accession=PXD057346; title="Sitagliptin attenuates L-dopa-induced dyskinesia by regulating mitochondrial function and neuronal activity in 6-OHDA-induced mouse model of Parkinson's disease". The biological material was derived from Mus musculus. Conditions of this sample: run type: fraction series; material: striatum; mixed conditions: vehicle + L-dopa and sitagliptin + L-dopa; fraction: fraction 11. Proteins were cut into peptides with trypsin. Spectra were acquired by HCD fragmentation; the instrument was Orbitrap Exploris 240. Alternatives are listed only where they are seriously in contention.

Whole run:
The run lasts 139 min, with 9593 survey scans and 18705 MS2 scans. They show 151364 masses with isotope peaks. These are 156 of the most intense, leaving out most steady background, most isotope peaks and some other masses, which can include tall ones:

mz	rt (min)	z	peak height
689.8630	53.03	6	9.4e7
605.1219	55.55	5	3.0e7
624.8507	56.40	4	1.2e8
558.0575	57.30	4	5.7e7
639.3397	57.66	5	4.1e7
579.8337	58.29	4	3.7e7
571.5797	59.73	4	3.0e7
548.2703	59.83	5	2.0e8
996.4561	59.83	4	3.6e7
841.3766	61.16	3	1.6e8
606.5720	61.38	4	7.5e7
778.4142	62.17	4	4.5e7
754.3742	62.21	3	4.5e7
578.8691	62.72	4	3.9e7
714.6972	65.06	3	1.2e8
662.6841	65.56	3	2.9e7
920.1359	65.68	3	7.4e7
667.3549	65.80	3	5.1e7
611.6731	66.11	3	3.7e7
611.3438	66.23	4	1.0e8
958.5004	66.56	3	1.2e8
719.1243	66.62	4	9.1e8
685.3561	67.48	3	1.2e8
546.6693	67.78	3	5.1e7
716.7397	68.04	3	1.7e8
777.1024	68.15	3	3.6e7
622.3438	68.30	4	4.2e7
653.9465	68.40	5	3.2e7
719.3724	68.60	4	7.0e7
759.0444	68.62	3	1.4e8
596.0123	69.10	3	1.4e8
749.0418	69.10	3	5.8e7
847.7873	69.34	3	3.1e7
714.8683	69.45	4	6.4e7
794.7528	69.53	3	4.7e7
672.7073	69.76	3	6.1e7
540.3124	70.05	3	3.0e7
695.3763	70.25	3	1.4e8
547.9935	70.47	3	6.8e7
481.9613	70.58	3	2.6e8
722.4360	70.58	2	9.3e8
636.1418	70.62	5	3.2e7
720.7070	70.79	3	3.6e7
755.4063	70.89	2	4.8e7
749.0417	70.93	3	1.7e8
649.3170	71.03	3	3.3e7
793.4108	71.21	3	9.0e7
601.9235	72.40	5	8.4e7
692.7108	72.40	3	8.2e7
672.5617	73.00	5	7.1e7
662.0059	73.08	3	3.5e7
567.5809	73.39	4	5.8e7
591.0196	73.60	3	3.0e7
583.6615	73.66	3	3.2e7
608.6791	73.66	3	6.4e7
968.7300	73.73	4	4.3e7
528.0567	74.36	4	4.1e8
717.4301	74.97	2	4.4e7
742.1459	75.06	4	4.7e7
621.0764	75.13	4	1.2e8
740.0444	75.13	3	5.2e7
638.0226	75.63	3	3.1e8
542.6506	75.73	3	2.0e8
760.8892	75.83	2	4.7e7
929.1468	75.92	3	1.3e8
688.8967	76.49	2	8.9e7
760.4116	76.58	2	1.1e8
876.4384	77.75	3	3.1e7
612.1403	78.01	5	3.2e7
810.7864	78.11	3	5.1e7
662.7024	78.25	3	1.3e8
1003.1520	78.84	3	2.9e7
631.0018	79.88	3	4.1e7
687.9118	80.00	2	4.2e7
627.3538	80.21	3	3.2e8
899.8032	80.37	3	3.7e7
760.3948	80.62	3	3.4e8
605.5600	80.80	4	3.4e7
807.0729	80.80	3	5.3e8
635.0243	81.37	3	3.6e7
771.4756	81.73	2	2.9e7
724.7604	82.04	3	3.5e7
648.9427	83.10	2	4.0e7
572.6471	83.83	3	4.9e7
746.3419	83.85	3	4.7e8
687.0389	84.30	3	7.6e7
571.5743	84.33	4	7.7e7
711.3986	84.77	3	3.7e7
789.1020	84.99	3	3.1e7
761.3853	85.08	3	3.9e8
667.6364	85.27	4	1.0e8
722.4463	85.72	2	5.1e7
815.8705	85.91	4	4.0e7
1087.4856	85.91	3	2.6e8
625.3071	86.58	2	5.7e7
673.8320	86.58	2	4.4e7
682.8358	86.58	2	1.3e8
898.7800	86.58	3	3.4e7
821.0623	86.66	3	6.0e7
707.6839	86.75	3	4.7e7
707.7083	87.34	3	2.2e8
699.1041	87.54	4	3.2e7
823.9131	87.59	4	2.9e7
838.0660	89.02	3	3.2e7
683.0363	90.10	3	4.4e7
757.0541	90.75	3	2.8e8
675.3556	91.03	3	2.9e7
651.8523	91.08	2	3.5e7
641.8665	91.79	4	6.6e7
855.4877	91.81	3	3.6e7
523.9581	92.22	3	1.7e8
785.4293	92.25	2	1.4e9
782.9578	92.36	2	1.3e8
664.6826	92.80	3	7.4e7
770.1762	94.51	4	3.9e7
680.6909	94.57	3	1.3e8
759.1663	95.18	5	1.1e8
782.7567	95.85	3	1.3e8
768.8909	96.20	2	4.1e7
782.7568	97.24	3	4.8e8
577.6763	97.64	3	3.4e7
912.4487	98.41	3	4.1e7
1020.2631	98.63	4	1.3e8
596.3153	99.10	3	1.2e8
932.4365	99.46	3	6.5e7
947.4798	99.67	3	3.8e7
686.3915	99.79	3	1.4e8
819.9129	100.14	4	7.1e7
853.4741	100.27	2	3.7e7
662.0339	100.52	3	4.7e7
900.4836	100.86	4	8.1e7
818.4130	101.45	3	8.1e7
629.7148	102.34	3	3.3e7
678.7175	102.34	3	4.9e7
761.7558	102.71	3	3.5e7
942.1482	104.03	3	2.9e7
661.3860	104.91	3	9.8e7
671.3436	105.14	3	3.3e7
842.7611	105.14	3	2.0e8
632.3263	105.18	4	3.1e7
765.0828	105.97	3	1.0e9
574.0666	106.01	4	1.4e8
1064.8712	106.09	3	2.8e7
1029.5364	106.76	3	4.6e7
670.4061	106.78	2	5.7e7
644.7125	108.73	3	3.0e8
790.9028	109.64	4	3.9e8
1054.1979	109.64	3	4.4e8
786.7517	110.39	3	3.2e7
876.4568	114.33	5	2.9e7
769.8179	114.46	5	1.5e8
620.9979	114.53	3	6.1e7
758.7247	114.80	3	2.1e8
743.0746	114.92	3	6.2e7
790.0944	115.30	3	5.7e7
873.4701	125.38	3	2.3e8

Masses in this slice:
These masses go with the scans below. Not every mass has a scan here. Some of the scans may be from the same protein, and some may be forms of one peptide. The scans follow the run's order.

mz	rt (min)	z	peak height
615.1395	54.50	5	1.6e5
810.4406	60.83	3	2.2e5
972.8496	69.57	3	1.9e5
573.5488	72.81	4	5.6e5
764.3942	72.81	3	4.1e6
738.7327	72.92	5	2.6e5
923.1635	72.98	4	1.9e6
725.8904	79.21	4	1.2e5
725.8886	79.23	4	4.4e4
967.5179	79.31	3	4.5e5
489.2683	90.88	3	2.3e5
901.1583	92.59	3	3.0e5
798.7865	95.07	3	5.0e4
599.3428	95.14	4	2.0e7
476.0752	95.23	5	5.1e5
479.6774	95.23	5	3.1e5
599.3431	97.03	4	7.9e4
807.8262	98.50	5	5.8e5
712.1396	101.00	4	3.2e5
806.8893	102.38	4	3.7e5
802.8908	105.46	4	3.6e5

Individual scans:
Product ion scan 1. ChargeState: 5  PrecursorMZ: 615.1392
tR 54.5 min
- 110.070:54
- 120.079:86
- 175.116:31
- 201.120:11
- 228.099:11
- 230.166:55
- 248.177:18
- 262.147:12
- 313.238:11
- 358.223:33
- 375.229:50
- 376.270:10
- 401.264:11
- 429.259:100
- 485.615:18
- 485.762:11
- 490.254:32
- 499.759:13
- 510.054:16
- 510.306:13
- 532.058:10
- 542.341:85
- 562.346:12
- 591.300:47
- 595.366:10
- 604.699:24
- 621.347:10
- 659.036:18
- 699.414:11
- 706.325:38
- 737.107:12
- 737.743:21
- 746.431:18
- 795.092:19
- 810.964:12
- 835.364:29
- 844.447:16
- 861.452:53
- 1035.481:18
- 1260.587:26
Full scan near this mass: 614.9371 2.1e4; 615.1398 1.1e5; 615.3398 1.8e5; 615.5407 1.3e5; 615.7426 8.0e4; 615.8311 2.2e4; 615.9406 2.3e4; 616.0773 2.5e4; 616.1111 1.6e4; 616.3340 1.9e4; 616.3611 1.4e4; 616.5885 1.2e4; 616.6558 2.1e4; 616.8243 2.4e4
Candidates:
1) (tmt)-QALFGDHVK(tmt)K(tmt)PQSLEDTDLSR (high, 99%)
Source protein: Monoacylglycerol lipase ABHD2 (Abhd2, Q9QXM0)
Assigned peaks: y1 (175.116) | y2 (262.147) | y3 (375.229) | y4 (490.254) | y5 (591.300) | y6 (706.325) | y7 (835.364) | y9 (1035.481) | y11 (1260.587) | y13(3+) (659.036) | y15(3+) (737.743) | y17(3+) (795.092) | b1 (358.223) | b2 (429.259) | b3 (542.341) | b5 (746.431) | b6 (861.452) | b7(2+) (499.759) | b9(3+) (485.615) | b10(3+) (604.699) | a2 (401.264) | int SL (201.120) | Imm-H (110.070) | Imm-F (120.079) | tag ion (230.166)

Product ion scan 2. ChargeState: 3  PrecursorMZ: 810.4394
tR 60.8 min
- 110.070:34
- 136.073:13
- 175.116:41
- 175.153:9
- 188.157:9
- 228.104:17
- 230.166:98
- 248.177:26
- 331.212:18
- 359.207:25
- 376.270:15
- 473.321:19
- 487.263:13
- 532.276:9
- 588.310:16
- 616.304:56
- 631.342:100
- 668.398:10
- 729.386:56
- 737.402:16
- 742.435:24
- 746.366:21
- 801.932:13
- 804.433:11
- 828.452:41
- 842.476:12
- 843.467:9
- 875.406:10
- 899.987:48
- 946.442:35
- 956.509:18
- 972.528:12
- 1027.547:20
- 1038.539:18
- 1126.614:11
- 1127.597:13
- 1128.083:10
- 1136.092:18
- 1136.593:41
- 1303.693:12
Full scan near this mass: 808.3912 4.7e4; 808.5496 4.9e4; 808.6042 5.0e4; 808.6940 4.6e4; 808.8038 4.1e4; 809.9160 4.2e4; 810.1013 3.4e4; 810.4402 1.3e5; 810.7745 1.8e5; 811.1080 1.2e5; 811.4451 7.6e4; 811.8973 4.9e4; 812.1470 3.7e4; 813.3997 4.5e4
Candidates:
1) (tmt)-EQELVQAVK(tmt)AEDVGTAQR (high, 99%)
Source protein: Caskin-1 (Caskin1, Q6P9K8)
Assigned peaks: y1 (175.116) | y5 (532.276) | y6 (631.342) | y7 (746.366) | y8 (875.406) | y9 (946.442) | y10 (1303.693) | y12(2+) (737.402) | b1 (359.207) | b2 (487.263) | b3 (616.304) | b4 (729.386) | b5 (828.452) | b6 (956.509) | b7 (1027.547) | b8 (1126.614) | b9(2+) (742.435) | b11(2+) (842.476) | b12(2+) (899.987) | a1 (331.212) | a3 (588.310) | precursor-18(3+) (804.433) | tag ion (230.166)

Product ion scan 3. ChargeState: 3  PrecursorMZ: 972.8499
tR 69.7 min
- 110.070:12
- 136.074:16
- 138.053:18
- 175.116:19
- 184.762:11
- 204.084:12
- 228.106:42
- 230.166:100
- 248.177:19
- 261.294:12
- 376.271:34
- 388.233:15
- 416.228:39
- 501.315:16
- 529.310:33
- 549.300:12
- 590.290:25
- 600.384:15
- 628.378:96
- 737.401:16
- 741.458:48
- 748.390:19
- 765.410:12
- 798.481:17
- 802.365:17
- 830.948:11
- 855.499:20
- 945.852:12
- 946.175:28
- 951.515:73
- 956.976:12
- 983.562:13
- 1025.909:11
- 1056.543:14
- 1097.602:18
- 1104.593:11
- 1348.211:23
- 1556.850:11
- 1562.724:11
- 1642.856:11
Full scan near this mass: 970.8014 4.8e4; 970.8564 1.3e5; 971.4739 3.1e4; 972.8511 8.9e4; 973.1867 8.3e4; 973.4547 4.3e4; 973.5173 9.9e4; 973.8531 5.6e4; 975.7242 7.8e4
Candidates:
1) (tmt)-GEIVIGGQNISM(ox)GYFK(tmt)NEEK(tmt) (high, 99%)
Source protein: Long-chain-fatty-acid--CoA ligase 4 (Acsl4, Q9QUJ7)
Assigned peaks: y1 (376.271) | y4 (748.390) | b2 (416.228) | b3 (529.310) | b4 (628.378) | b5 (741.458) | b6 (798.481) | b7 (855.499) | b8 (983.562) | b9 (1097.602) | y10-64 (1642.856) | a2 (388.233) | a3 (501.315) | a4 (600.384) | precursor-64(3+) (951.515) | Imm-Y (136.074) | tag ion (230.166)

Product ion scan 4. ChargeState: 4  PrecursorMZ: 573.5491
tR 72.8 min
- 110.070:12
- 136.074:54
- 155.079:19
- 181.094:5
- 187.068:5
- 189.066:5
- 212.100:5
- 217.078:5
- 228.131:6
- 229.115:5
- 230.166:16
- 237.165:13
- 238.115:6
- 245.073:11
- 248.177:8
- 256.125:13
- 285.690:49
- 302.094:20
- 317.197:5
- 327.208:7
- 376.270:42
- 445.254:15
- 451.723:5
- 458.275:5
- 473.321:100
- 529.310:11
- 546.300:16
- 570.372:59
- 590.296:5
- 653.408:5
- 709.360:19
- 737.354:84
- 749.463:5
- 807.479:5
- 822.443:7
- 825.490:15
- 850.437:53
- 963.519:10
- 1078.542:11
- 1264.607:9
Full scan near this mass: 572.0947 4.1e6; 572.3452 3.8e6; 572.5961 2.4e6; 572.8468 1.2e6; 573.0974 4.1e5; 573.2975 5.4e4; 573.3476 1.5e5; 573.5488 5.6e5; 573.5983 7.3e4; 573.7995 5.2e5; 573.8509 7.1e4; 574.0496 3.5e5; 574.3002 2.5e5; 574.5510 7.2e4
Candidates:
1) (tmt)-SQEYLLDEGMAPGTPPK(tmt) (high, 99%)
Source protein: Caskin-1 (Caskin1, Q6P9K8)
Assigned peaks: y1 (376.270) | y2 (473.321) | y2(2+) (237.165) | y3 (570.372) | y3(2+) (285.690) | y6 (825.490) | b1 (317.197) | b2 (445.254) | b4 (737.354) | b5 (850.437) | b6 (963.519) | b7 (1078.542) | b9 (1264.607) | y4-18 (653.408) | y4-18(2+) (327.208) | y6-18 (807.479) | a3 (546.300) | a4 (709.360) | a5 (822.443) | int PG (155.079) | int EG (187.068) | int GM (189.066) | int DE-28 (217.078) | int LD (229.115) | int PGT-18 (238.115) | int DE (245.073) | int PGT (256.125) | int DEG (302.094) | Imm-Y (136.074) | tag ion (230.166)

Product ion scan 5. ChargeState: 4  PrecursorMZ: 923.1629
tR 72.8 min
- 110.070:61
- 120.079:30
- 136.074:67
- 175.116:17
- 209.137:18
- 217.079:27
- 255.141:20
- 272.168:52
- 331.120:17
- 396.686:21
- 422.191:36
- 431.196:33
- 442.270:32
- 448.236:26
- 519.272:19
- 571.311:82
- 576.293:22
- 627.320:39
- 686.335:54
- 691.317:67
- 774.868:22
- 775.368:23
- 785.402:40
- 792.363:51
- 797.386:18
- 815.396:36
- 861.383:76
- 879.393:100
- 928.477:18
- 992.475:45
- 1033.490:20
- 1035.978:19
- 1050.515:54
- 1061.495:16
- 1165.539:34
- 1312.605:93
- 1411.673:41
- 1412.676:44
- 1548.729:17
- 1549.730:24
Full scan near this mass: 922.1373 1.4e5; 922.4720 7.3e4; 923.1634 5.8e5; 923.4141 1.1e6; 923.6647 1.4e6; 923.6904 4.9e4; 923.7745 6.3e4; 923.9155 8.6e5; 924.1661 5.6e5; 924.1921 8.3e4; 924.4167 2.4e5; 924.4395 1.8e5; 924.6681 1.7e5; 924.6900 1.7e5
Candidates:
1) (tmt)-AM(ox)AGDTSLSENYAFAGM(ox)YHVFDQHVDEAVPR (high, 99%)
Source protein: WD repeat-containing protein 13 (Wdr13, Q91V09)
Assigned peaks: y1 (175.116) | y2 (272.168) | y4 (442.270) | y5 (571.311) | y6 (686.335) | y7 (785.402) | y9 (1050.515) | y10 (1165.539) | y11 (1312.605) | y12 (1411.673) | y13 (1548.729) | y13(2+) (774.868) | b2 (448.236) | b3 (519.272) | b4 (576.293) | b5 (691.317) | b6 (792.363) | b7 (879.393) | b8 (992.475) | y2-17 (255.141) | y9-17 (1033.490) | b5-64 (627.320) | b7-64 (815.396) | b7-18 (861.383) | b8-64 (928.477) | b9-18 (1061.495) | int DT (217.079) | int SEN (331.120) | Imm-H (110.070) | Imm-F (120.079) | Imm-Y (136.074) | y13(2+) iso1 (775.368) | y12 iso1 (1412.676) | y13 iso1 (1549.730)

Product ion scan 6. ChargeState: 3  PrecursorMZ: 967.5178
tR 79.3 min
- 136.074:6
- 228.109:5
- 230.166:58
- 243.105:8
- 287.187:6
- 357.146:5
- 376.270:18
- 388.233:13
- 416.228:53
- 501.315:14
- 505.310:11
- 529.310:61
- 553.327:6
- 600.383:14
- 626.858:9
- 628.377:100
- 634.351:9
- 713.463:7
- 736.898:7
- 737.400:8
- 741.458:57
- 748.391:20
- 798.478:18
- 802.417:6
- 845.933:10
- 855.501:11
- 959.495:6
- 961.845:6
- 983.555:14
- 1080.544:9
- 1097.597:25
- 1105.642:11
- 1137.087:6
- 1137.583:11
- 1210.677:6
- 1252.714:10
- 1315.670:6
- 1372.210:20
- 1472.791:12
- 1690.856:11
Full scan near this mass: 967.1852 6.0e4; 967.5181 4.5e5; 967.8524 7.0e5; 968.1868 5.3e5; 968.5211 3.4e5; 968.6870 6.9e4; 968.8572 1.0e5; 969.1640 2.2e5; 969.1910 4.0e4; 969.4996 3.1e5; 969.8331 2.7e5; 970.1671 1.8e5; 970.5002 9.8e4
Against scan 3, the neutral mass is about 16.00 Da lighter. The peaks in common include scan 3's b4, b5, b6, b7, b8, b9, y1 and y4.
Candidates:
1) (tmt)-GEIVIGGQNISMGYFK(tmt)NEEK(tmt) (high, 99%)
Source protein: Long-chain-fatty-acid--CoA ligase 4 (Acsl4, Q9QUJ7)
Assigned peaks: y1 (376.270) | y2 (505.310) | y3 (634.351) | y4 (748.391) | y5 (1105.642) | y5(2+) (553.327) | y6 (1252.714) | y6(2+) (626.858) | y8 (1472.791) | y8(2+) (736.898) | y9(2+) (802.417) | y10 (1690.856) | y10(2+) (845.933) | y12(2+) (959.495) | y15(2+) (1080.544) | y16(2+) (1137.087) | b1 (287.187) | b2 (416.228) | b3 (529.310) | b4 (628.377) | b5 (741.458) | b6 (798.478) | b7 (855.501) | b8 (983.555) | b9 (1097.597) | b10 (1210.677) | a2 (388.233) | a3 (501.315) | a4 (600.383) | a5 (713.463) | precursor-17(3+) (961.845) | int QN (243.105) | int GGQN (357.146) | Imm-Y (136.074) | tag ion (230.166) | y8(2+) iso1 (737.400) | y16(2+) iso1 (1137.583)

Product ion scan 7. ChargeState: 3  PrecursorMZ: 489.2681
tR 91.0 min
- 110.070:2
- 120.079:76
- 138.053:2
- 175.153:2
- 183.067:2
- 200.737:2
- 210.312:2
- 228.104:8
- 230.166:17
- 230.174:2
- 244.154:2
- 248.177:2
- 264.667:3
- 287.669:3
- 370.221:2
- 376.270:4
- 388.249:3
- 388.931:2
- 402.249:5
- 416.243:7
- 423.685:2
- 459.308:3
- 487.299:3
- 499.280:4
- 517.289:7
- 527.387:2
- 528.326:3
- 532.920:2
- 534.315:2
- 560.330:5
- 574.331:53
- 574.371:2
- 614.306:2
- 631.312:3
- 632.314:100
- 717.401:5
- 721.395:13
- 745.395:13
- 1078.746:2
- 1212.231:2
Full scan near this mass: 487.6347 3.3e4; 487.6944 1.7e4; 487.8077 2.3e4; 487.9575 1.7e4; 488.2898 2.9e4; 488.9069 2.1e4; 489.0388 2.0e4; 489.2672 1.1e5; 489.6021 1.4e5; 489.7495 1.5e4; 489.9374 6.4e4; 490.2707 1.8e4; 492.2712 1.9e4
Candidates:
1) (tmt)-WTDLFDT(-h2o)K(tmt) (low, 55%)
2) (tmt)-WTDLFD(-h2o)TK(tmt) (very low, 35%)
Source protein: Tripeptidyl-peptidase 2 (Tpp2, Q64514)
Assigned peaks, taking the likeliest candidate: y1 (376.270) | y2 (459.308) | y3 (574.331) | y3(2+) (287.669) | y4 (721.395) | b1 (416.243) | b2 (517.289) | b3 (632.314) | b4 (745.395) | b2-18 (499.280) | b3-18 (614.306) | a1 (388.249) | a4 (717.401) | Imm-F (120.079) | tag ion (230.166)

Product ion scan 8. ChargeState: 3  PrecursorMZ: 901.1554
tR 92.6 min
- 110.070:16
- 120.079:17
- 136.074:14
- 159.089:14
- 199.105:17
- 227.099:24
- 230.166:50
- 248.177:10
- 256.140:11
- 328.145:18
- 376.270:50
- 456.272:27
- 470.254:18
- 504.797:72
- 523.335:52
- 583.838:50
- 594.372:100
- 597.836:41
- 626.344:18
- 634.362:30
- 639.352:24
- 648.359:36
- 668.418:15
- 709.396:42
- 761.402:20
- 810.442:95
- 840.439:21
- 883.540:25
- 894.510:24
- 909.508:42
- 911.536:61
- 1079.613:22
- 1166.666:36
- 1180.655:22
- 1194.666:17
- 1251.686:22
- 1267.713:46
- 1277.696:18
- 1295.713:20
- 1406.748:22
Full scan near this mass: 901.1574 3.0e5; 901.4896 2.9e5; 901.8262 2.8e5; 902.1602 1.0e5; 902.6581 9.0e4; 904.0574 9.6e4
Candidates:
1) (tmt)-VRLSPEPWTPETGLVTDAFK(tmt) (fairly high, 95%)
Source protein: Long-chain-fatty-acid--CoA ligase 4 (Acsl4, Q9QUJ7)
Assigned peaks: y1 (376.270) | y2 (523.335) | y3 (594.372) | y4 (709.396) | y5 (810.442) | y6 (909.508) | y8 (1079.613) | y9 (1180.655) | y11 (1406.748) | b6 (911.536) | b6(2+) (456.272) | b7(2+) (504.797) | b8 (1194.666) | b8(2+) (597.836) | b9 (1295.713) | b9(2+) (648.359) | b11(2+) (761.402) | b13(2+) (840.439) | b4-17 (668.418) | b6-17 (894.510) | b9-18 (1277.696) | b9-18(2+) (639.352) | a6 (883.540) | a8 (1166.666) | a9 (1267.713) | int TP (199.105) | int PE (227.099) | int TPE (328.145) | Imm-F (120.079) | Imm-W (159.089) | tag ion (230.166)

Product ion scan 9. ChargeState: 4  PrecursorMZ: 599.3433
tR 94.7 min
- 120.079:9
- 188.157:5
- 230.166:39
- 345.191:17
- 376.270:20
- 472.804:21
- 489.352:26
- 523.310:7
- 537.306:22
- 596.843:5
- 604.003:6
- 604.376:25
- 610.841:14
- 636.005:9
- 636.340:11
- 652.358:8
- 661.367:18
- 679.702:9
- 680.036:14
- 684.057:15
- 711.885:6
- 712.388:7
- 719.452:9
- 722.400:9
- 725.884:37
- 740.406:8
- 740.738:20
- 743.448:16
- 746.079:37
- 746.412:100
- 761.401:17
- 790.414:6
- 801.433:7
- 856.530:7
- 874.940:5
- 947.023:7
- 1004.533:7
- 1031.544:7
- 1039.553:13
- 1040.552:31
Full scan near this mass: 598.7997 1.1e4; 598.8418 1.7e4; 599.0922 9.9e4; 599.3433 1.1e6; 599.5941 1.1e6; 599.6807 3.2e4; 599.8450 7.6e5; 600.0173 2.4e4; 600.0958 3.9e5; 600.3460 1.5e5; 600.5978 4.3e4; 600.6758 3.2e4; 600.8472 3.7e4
Candidates:
1) (tmt)-DLK(tmt)EEFTEALRDLK(tmt) (high, 99%)
Source protein: Tripeptidyl-peptidase 2 (Tpp2, Q64514)
Assigned peaks: y1 (376.270) | y2 (489.352) | y3 (604.376) | y6(2+) (472.804) | y11(2+) (790.414) | y13(3+) (684.057) | b1 (345.191) | b5(2+) (537.306) | b6(2+) (610.841) | b7(2+) (661.367) | b8(2+) (725.884) | b9(2+) (761.401) | b12(3+) (636.005) | y4-17 (743.448) | y5-17 (856.530) | b7-18(2+) (652.358) | Imm-F (120.079) | tag ion (230.166) | b12(3+) iso1 (636.340)

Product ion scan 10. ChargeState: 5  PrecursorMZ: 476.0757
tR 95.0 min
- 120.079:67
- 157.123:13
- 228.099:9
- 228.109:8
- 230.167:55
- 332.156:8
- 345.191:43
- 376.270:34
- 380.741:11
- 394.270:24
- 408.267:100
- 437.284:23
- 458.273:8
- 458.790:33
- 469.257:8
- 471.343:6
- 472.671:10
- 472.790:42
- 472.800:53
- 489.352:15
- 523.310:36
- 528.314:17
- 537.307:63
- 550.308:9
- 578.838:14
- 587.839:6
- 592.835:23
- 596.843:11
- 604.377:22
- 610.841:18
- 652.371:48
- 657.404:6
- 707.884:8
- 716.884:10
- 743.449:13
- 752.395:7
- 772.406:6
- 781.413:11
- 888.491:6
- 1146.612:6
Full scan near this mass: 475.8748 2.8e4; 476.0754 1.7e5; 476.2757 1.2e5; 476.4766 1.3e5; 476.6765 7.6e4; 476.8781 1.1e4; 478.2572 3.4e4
Compared with scan 9, this peptide measures about 18.00 Da lighter. Shared peaks include that scan's b1, b5(2+), b6(2+), y1, y2, y3 and y6(2+). Shifted by that mass, divided by the ion's charge: that scan's b8(2+) to 716.884, b9(2+) to 752.395, y11(2+) to 781.413.
Candidates:
1) (tmt)-DLK(tmt)EEFTE(-h2o)ALRDLK(tmt) (medium, 65%)
2) (tmt)-DLK(tmt)EEFT(-h2o)EALRDLK(tmt) (very low, 20%)
Source protein: Tripeptidyl-peptidase 2 (Tpp2, Q64514)
Assigned peaks, taking the likeliest candidate: y1 (376.270) | y2 (489.352) | y3 (604.377) | y4(2+) (380.741) | y5(2+) (437.284) | y6(2+) (472.800) | y7(2+) (528.314) | y8(2+) (578.838) | y9(2+) (652.371) | y11(2+) (781.413) | b1 (345.191) | b2 (458.273) | b3(2+) (408.267) | b4(2+) (472.790) | b5(2+) (537.307) | b6(2+) (610.841) | b8(2+) (716.884) | b9(2+) (752.395) | y2-18 (471.343) | y4-17 (743.449) | y11-18(2+) (772.406) | precursor-17(5+) (472.671) | Imm-F (120.079) | tag ion (230.167)

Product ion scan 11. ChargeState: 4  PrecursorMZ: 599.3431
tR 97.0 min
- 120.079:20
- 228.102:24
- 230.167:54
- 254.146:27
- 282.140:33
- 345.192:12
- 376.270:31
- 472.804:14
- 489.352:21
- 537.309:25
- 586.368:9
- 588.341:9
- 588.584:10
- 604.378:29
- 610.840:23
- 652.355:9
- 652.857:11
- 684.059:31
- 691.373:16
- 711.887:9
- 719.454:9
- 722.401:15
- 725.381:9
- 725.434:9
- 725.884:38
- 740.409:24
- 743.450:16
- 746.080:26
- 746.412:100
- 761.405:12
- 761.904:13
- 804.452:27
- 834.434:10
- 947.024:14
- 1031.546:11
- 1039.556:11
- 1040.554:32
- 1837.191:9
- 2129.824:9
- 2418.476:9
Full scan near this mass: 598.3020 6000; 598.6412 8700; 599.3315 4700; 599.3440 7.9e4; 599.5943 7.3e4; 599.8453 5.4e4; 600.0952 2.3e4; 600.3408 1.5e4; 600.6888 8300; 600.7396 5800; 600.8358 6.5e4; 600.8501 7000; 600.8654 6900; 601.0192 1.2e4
The same precursor as scan 9, but 2 min later. Shared peaks include that scan's b6(2+), b8(2+), b9(2+), y1, y2, y3, y6(2+) and y13(3+).
Candidates:
1) (tmt)-DLK(tmt)EEFTEALRDLK(tmt) (high, 99%)
Source protein: Tripeptidyl-peptidase 2 (Tpp2, Q64514)
Assigned peaks: y1 (376.270) | y2 (489.352) | y3 (604.378) | y6(2+) (472.804) | y13(3+) (684.059) | b1 (345.192) | b5(2+) (537.309) | b6(2+) (610.840) | b8(2+) (725.884) | b9(2+) (761.405) | y3-18 (586.368) | y4-17 (743.450) | b7-18(2+) (652.355) | b7-17(2+) (652.857) | Imm-F (120.079) | tag ion (230.167) | b9(2+) iso1 (761.904)

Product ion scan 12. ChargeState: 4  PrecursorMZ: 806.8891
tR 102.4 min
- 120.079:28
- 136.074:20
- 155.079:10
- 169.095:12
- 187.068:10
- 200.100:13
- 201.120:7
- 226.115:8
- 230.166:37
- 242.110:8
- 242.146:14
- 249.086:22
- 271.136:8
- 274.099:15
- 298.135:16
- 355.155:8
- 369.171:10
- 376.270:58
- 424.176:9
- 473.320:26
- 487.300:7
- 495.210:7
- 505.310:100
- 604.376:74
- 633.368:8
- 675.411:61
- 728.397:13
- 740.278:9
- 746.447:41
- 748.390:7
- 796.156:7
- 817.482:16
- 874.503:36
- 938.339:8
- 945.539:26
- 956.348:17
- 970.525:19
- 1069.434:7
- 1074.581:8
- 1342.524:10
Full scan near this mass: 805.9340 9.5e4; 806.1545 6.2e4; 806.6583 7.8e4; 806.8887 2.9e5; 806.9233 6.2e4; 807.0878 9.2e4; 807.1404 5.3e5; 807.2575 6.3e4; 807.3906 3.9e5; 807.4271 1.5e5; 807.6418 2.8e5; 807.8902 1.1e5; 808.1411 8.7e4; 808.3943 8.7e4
Candidates:
1) M(ox)TTFQDSELSGELQAALSGPAEAGAAAVEK(tmt) (fairly high, 90%)
Source protein: Caskin-1 (Caskin1, Q6P9K8)
Assigned peaks: y1 (376.270) | y2 (505.310) | y3 (604.376) | y4 (675.411) | y5 (746.447) | y6 (817.482) | y7 (874.503) | y8 (945.539) | y9 (1074.581) | b2 (249.086) | b6 (740.278) | b8 (956.348) | b9 (1069.434) | b12 (1342.524) | y2-18 (487.300) | b8-18 (938.339) | int GP (155.079) | int PA (169.095) | int GE (187.068) | int QA (200.100) | int LS (201.120) | int GPA (226.115) | int SGP (242.110) | int LQ (242.146) | int QAA (271.136) | int SGE (274.099) | int PAE (298.135) | int GPAE (355.155) | int PAEA (369.171) | Imm-F (120.079) | tag ion (230.166)

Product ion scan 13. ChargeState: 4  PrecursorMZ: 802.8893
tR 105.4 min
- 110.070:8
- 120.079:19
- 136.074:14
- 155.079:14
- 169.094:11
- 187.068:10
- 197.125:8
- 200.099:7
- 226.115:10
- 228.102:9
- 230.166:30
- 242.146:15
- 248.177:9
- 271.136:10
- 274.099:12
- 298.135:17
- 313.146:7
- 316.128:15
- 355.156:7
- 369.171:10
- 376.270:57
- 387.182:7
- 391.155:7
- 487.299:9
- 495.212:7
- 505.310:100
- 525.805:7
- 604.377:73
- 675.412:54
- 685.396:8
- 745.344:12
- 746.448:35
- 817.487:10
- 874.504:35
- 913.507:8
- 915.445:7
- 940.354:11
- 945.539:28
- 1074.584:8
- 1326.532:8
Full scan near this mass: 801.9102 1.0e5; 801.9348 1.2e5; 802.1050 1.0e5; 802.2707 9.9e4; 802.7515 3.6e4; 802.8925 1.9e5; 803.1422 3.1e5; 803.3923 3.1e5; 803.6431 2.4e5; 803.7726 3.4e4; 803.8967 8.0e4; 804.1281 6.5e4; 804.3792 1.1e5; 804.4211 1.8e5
Against scan 12, this peptide measures about 16.00 Da lighter. Recurring here: scan 12's y2, y3, y4, y5, y6, y7, y8 and y9. Moved by the same mass: that scan's b8 to 940.354, b12 to 1326.532.
Candidates:
1) MTTFQDSELSGELQAALSGPAEAGAAAVEK(tmt) (fairly high, 90%)
Source protein: Caskin-1 (Caskin1, Q6P9K8)
Assigned peaks: y1 (376.270) | y2 (505.310) | y3 (604.377) | y4 (675.412) | y5 (746.448) | y6 (817.487) | y7 (874.504) | y8 (945.539) | y9 (1074.584) | b8 (940.354) | b12 (1326.532) | y2-18 (487.299) | b3-18 (316.128) | int GP (155.079) | int PA (169.094) | int GE (187.068) | int QA (200.099) | int GPA (226.115) | int LQ (242.146) | int QAA (271.136) | int SGE (274.099) | int PAE (298.135) | int SGPA (313.146) | int GPAE (355.156) | int PAEA (369.171) | int ELSG (387.182) | int FQD (391.155) | Imm-F (120.079) | tag ion (230.166)

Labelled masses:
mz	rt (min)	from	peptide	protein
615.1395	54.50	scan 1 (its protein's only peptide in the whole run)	(tmt)-QALFGDHVK(tmt)K(tmt)PQSLEDTDLSR	Abhd2 (rests on one peptide)
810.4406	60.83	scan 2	(tmt)-EQELVQAVK(tmt)AEDVGTAQR	Caskin1
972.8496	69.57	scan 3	(tmt)-GEIVIGGQNISM(ox)GYFK(tmt)NEEK(tmt)	Acsl4
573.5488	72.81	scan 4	(tmt)-SQEYLLDEGMAPGTPPK(tmt)	Caskin1
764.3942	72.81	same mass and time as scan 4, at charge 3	(tmt)-SQEYLLDEGMAPGTPPK(tmt)	Caskin1
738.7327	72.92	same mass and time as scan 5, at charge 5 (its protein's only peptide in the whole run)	(tmt)-AM(ox)AGDTSLSENYAFAGM(ox)YHVFDQHVDEAVPR	Wdr13 (rests on one peptide)
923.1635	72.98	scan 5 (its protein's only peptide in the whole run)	(tmt)-AM(ox)AGDTSLSENYAFAGM(ox)YHVFDQHVDEAVPR	Wdr13 (rests on one peptide)
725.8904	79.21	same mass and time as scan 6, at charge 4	(tmt)-GEIVIGGQNISMGYFK(tmt)NEEK(tmt)	Acsl4
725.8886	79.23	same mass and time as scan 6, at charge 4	(tmt)-GEIVIGGQNISMGYFK(tmt)NEEK(tmt)	Acsl4
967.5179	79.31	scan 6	(tmt)-GEIVIGGQNISMGYFK(tmt)NEEK(tmt)	Acsl4
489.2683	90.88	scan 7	(tmt)-WTDLFDT(-h2o)K(tmt) (site uncertain)	Tpp2
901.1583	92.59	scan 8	(tmt)-VRLSPEPWTPETGLVTDAFK(tmt)	Acsl4
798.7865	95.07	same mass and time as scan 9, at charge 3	(tmt)-DLK(tmt)EEFTEALRDLK(tmt)	Tpp2
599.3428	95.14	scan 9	(tmt)-DLK(tmt)EEFTEALRDLK(tmt)	Tpp2
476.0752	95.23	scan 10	(tmt)-DLK(tmt)EEFTE(-h2o)ALRDLK(tmt) (site uncertain)	Tpp2
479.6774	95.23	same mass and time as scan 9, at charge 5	(tmt)-DLK(tmt)EEFTEALRDLK(tmt)	Tpp2
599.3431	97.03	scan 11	(tmt)-DLK(tmt)EEFTEALRDLK(tmt)	Tpp2
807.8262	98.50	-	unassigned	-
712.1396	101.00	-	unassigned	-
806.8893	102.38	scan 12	M(ox)TTFQDSELSGELQAALSGPAEAGAAAVEK(tmt)	Caskin1
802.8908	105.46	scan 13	MTTFQDSELSGELQAALSGPAEAGAAAVEK(tmt)	Caskin1

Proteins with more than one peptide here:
- Scans 2, 4, 12 and 13: 3 peptides of Caskin-1 (Caskin1, Q6P9K8). These scans cover residues 4-21, 653-682 and 728-744 of its 1431 residues.
- Scans 3, 6 and 8: 2 peptides of Long-chain-fatty-acid--CoA ligase 4 (Acsl4, Q9QUJ7). These scans cover residues 517-536 and 671-690 of its 711 residues.
- Scans 7, 9, 10 and 11: 2 peptides of Tripeptidyl-peptidase 2 (Tpp2, Q64514). These scans cover residues 1029-1042 and 1186-1193 of its 1262 residues.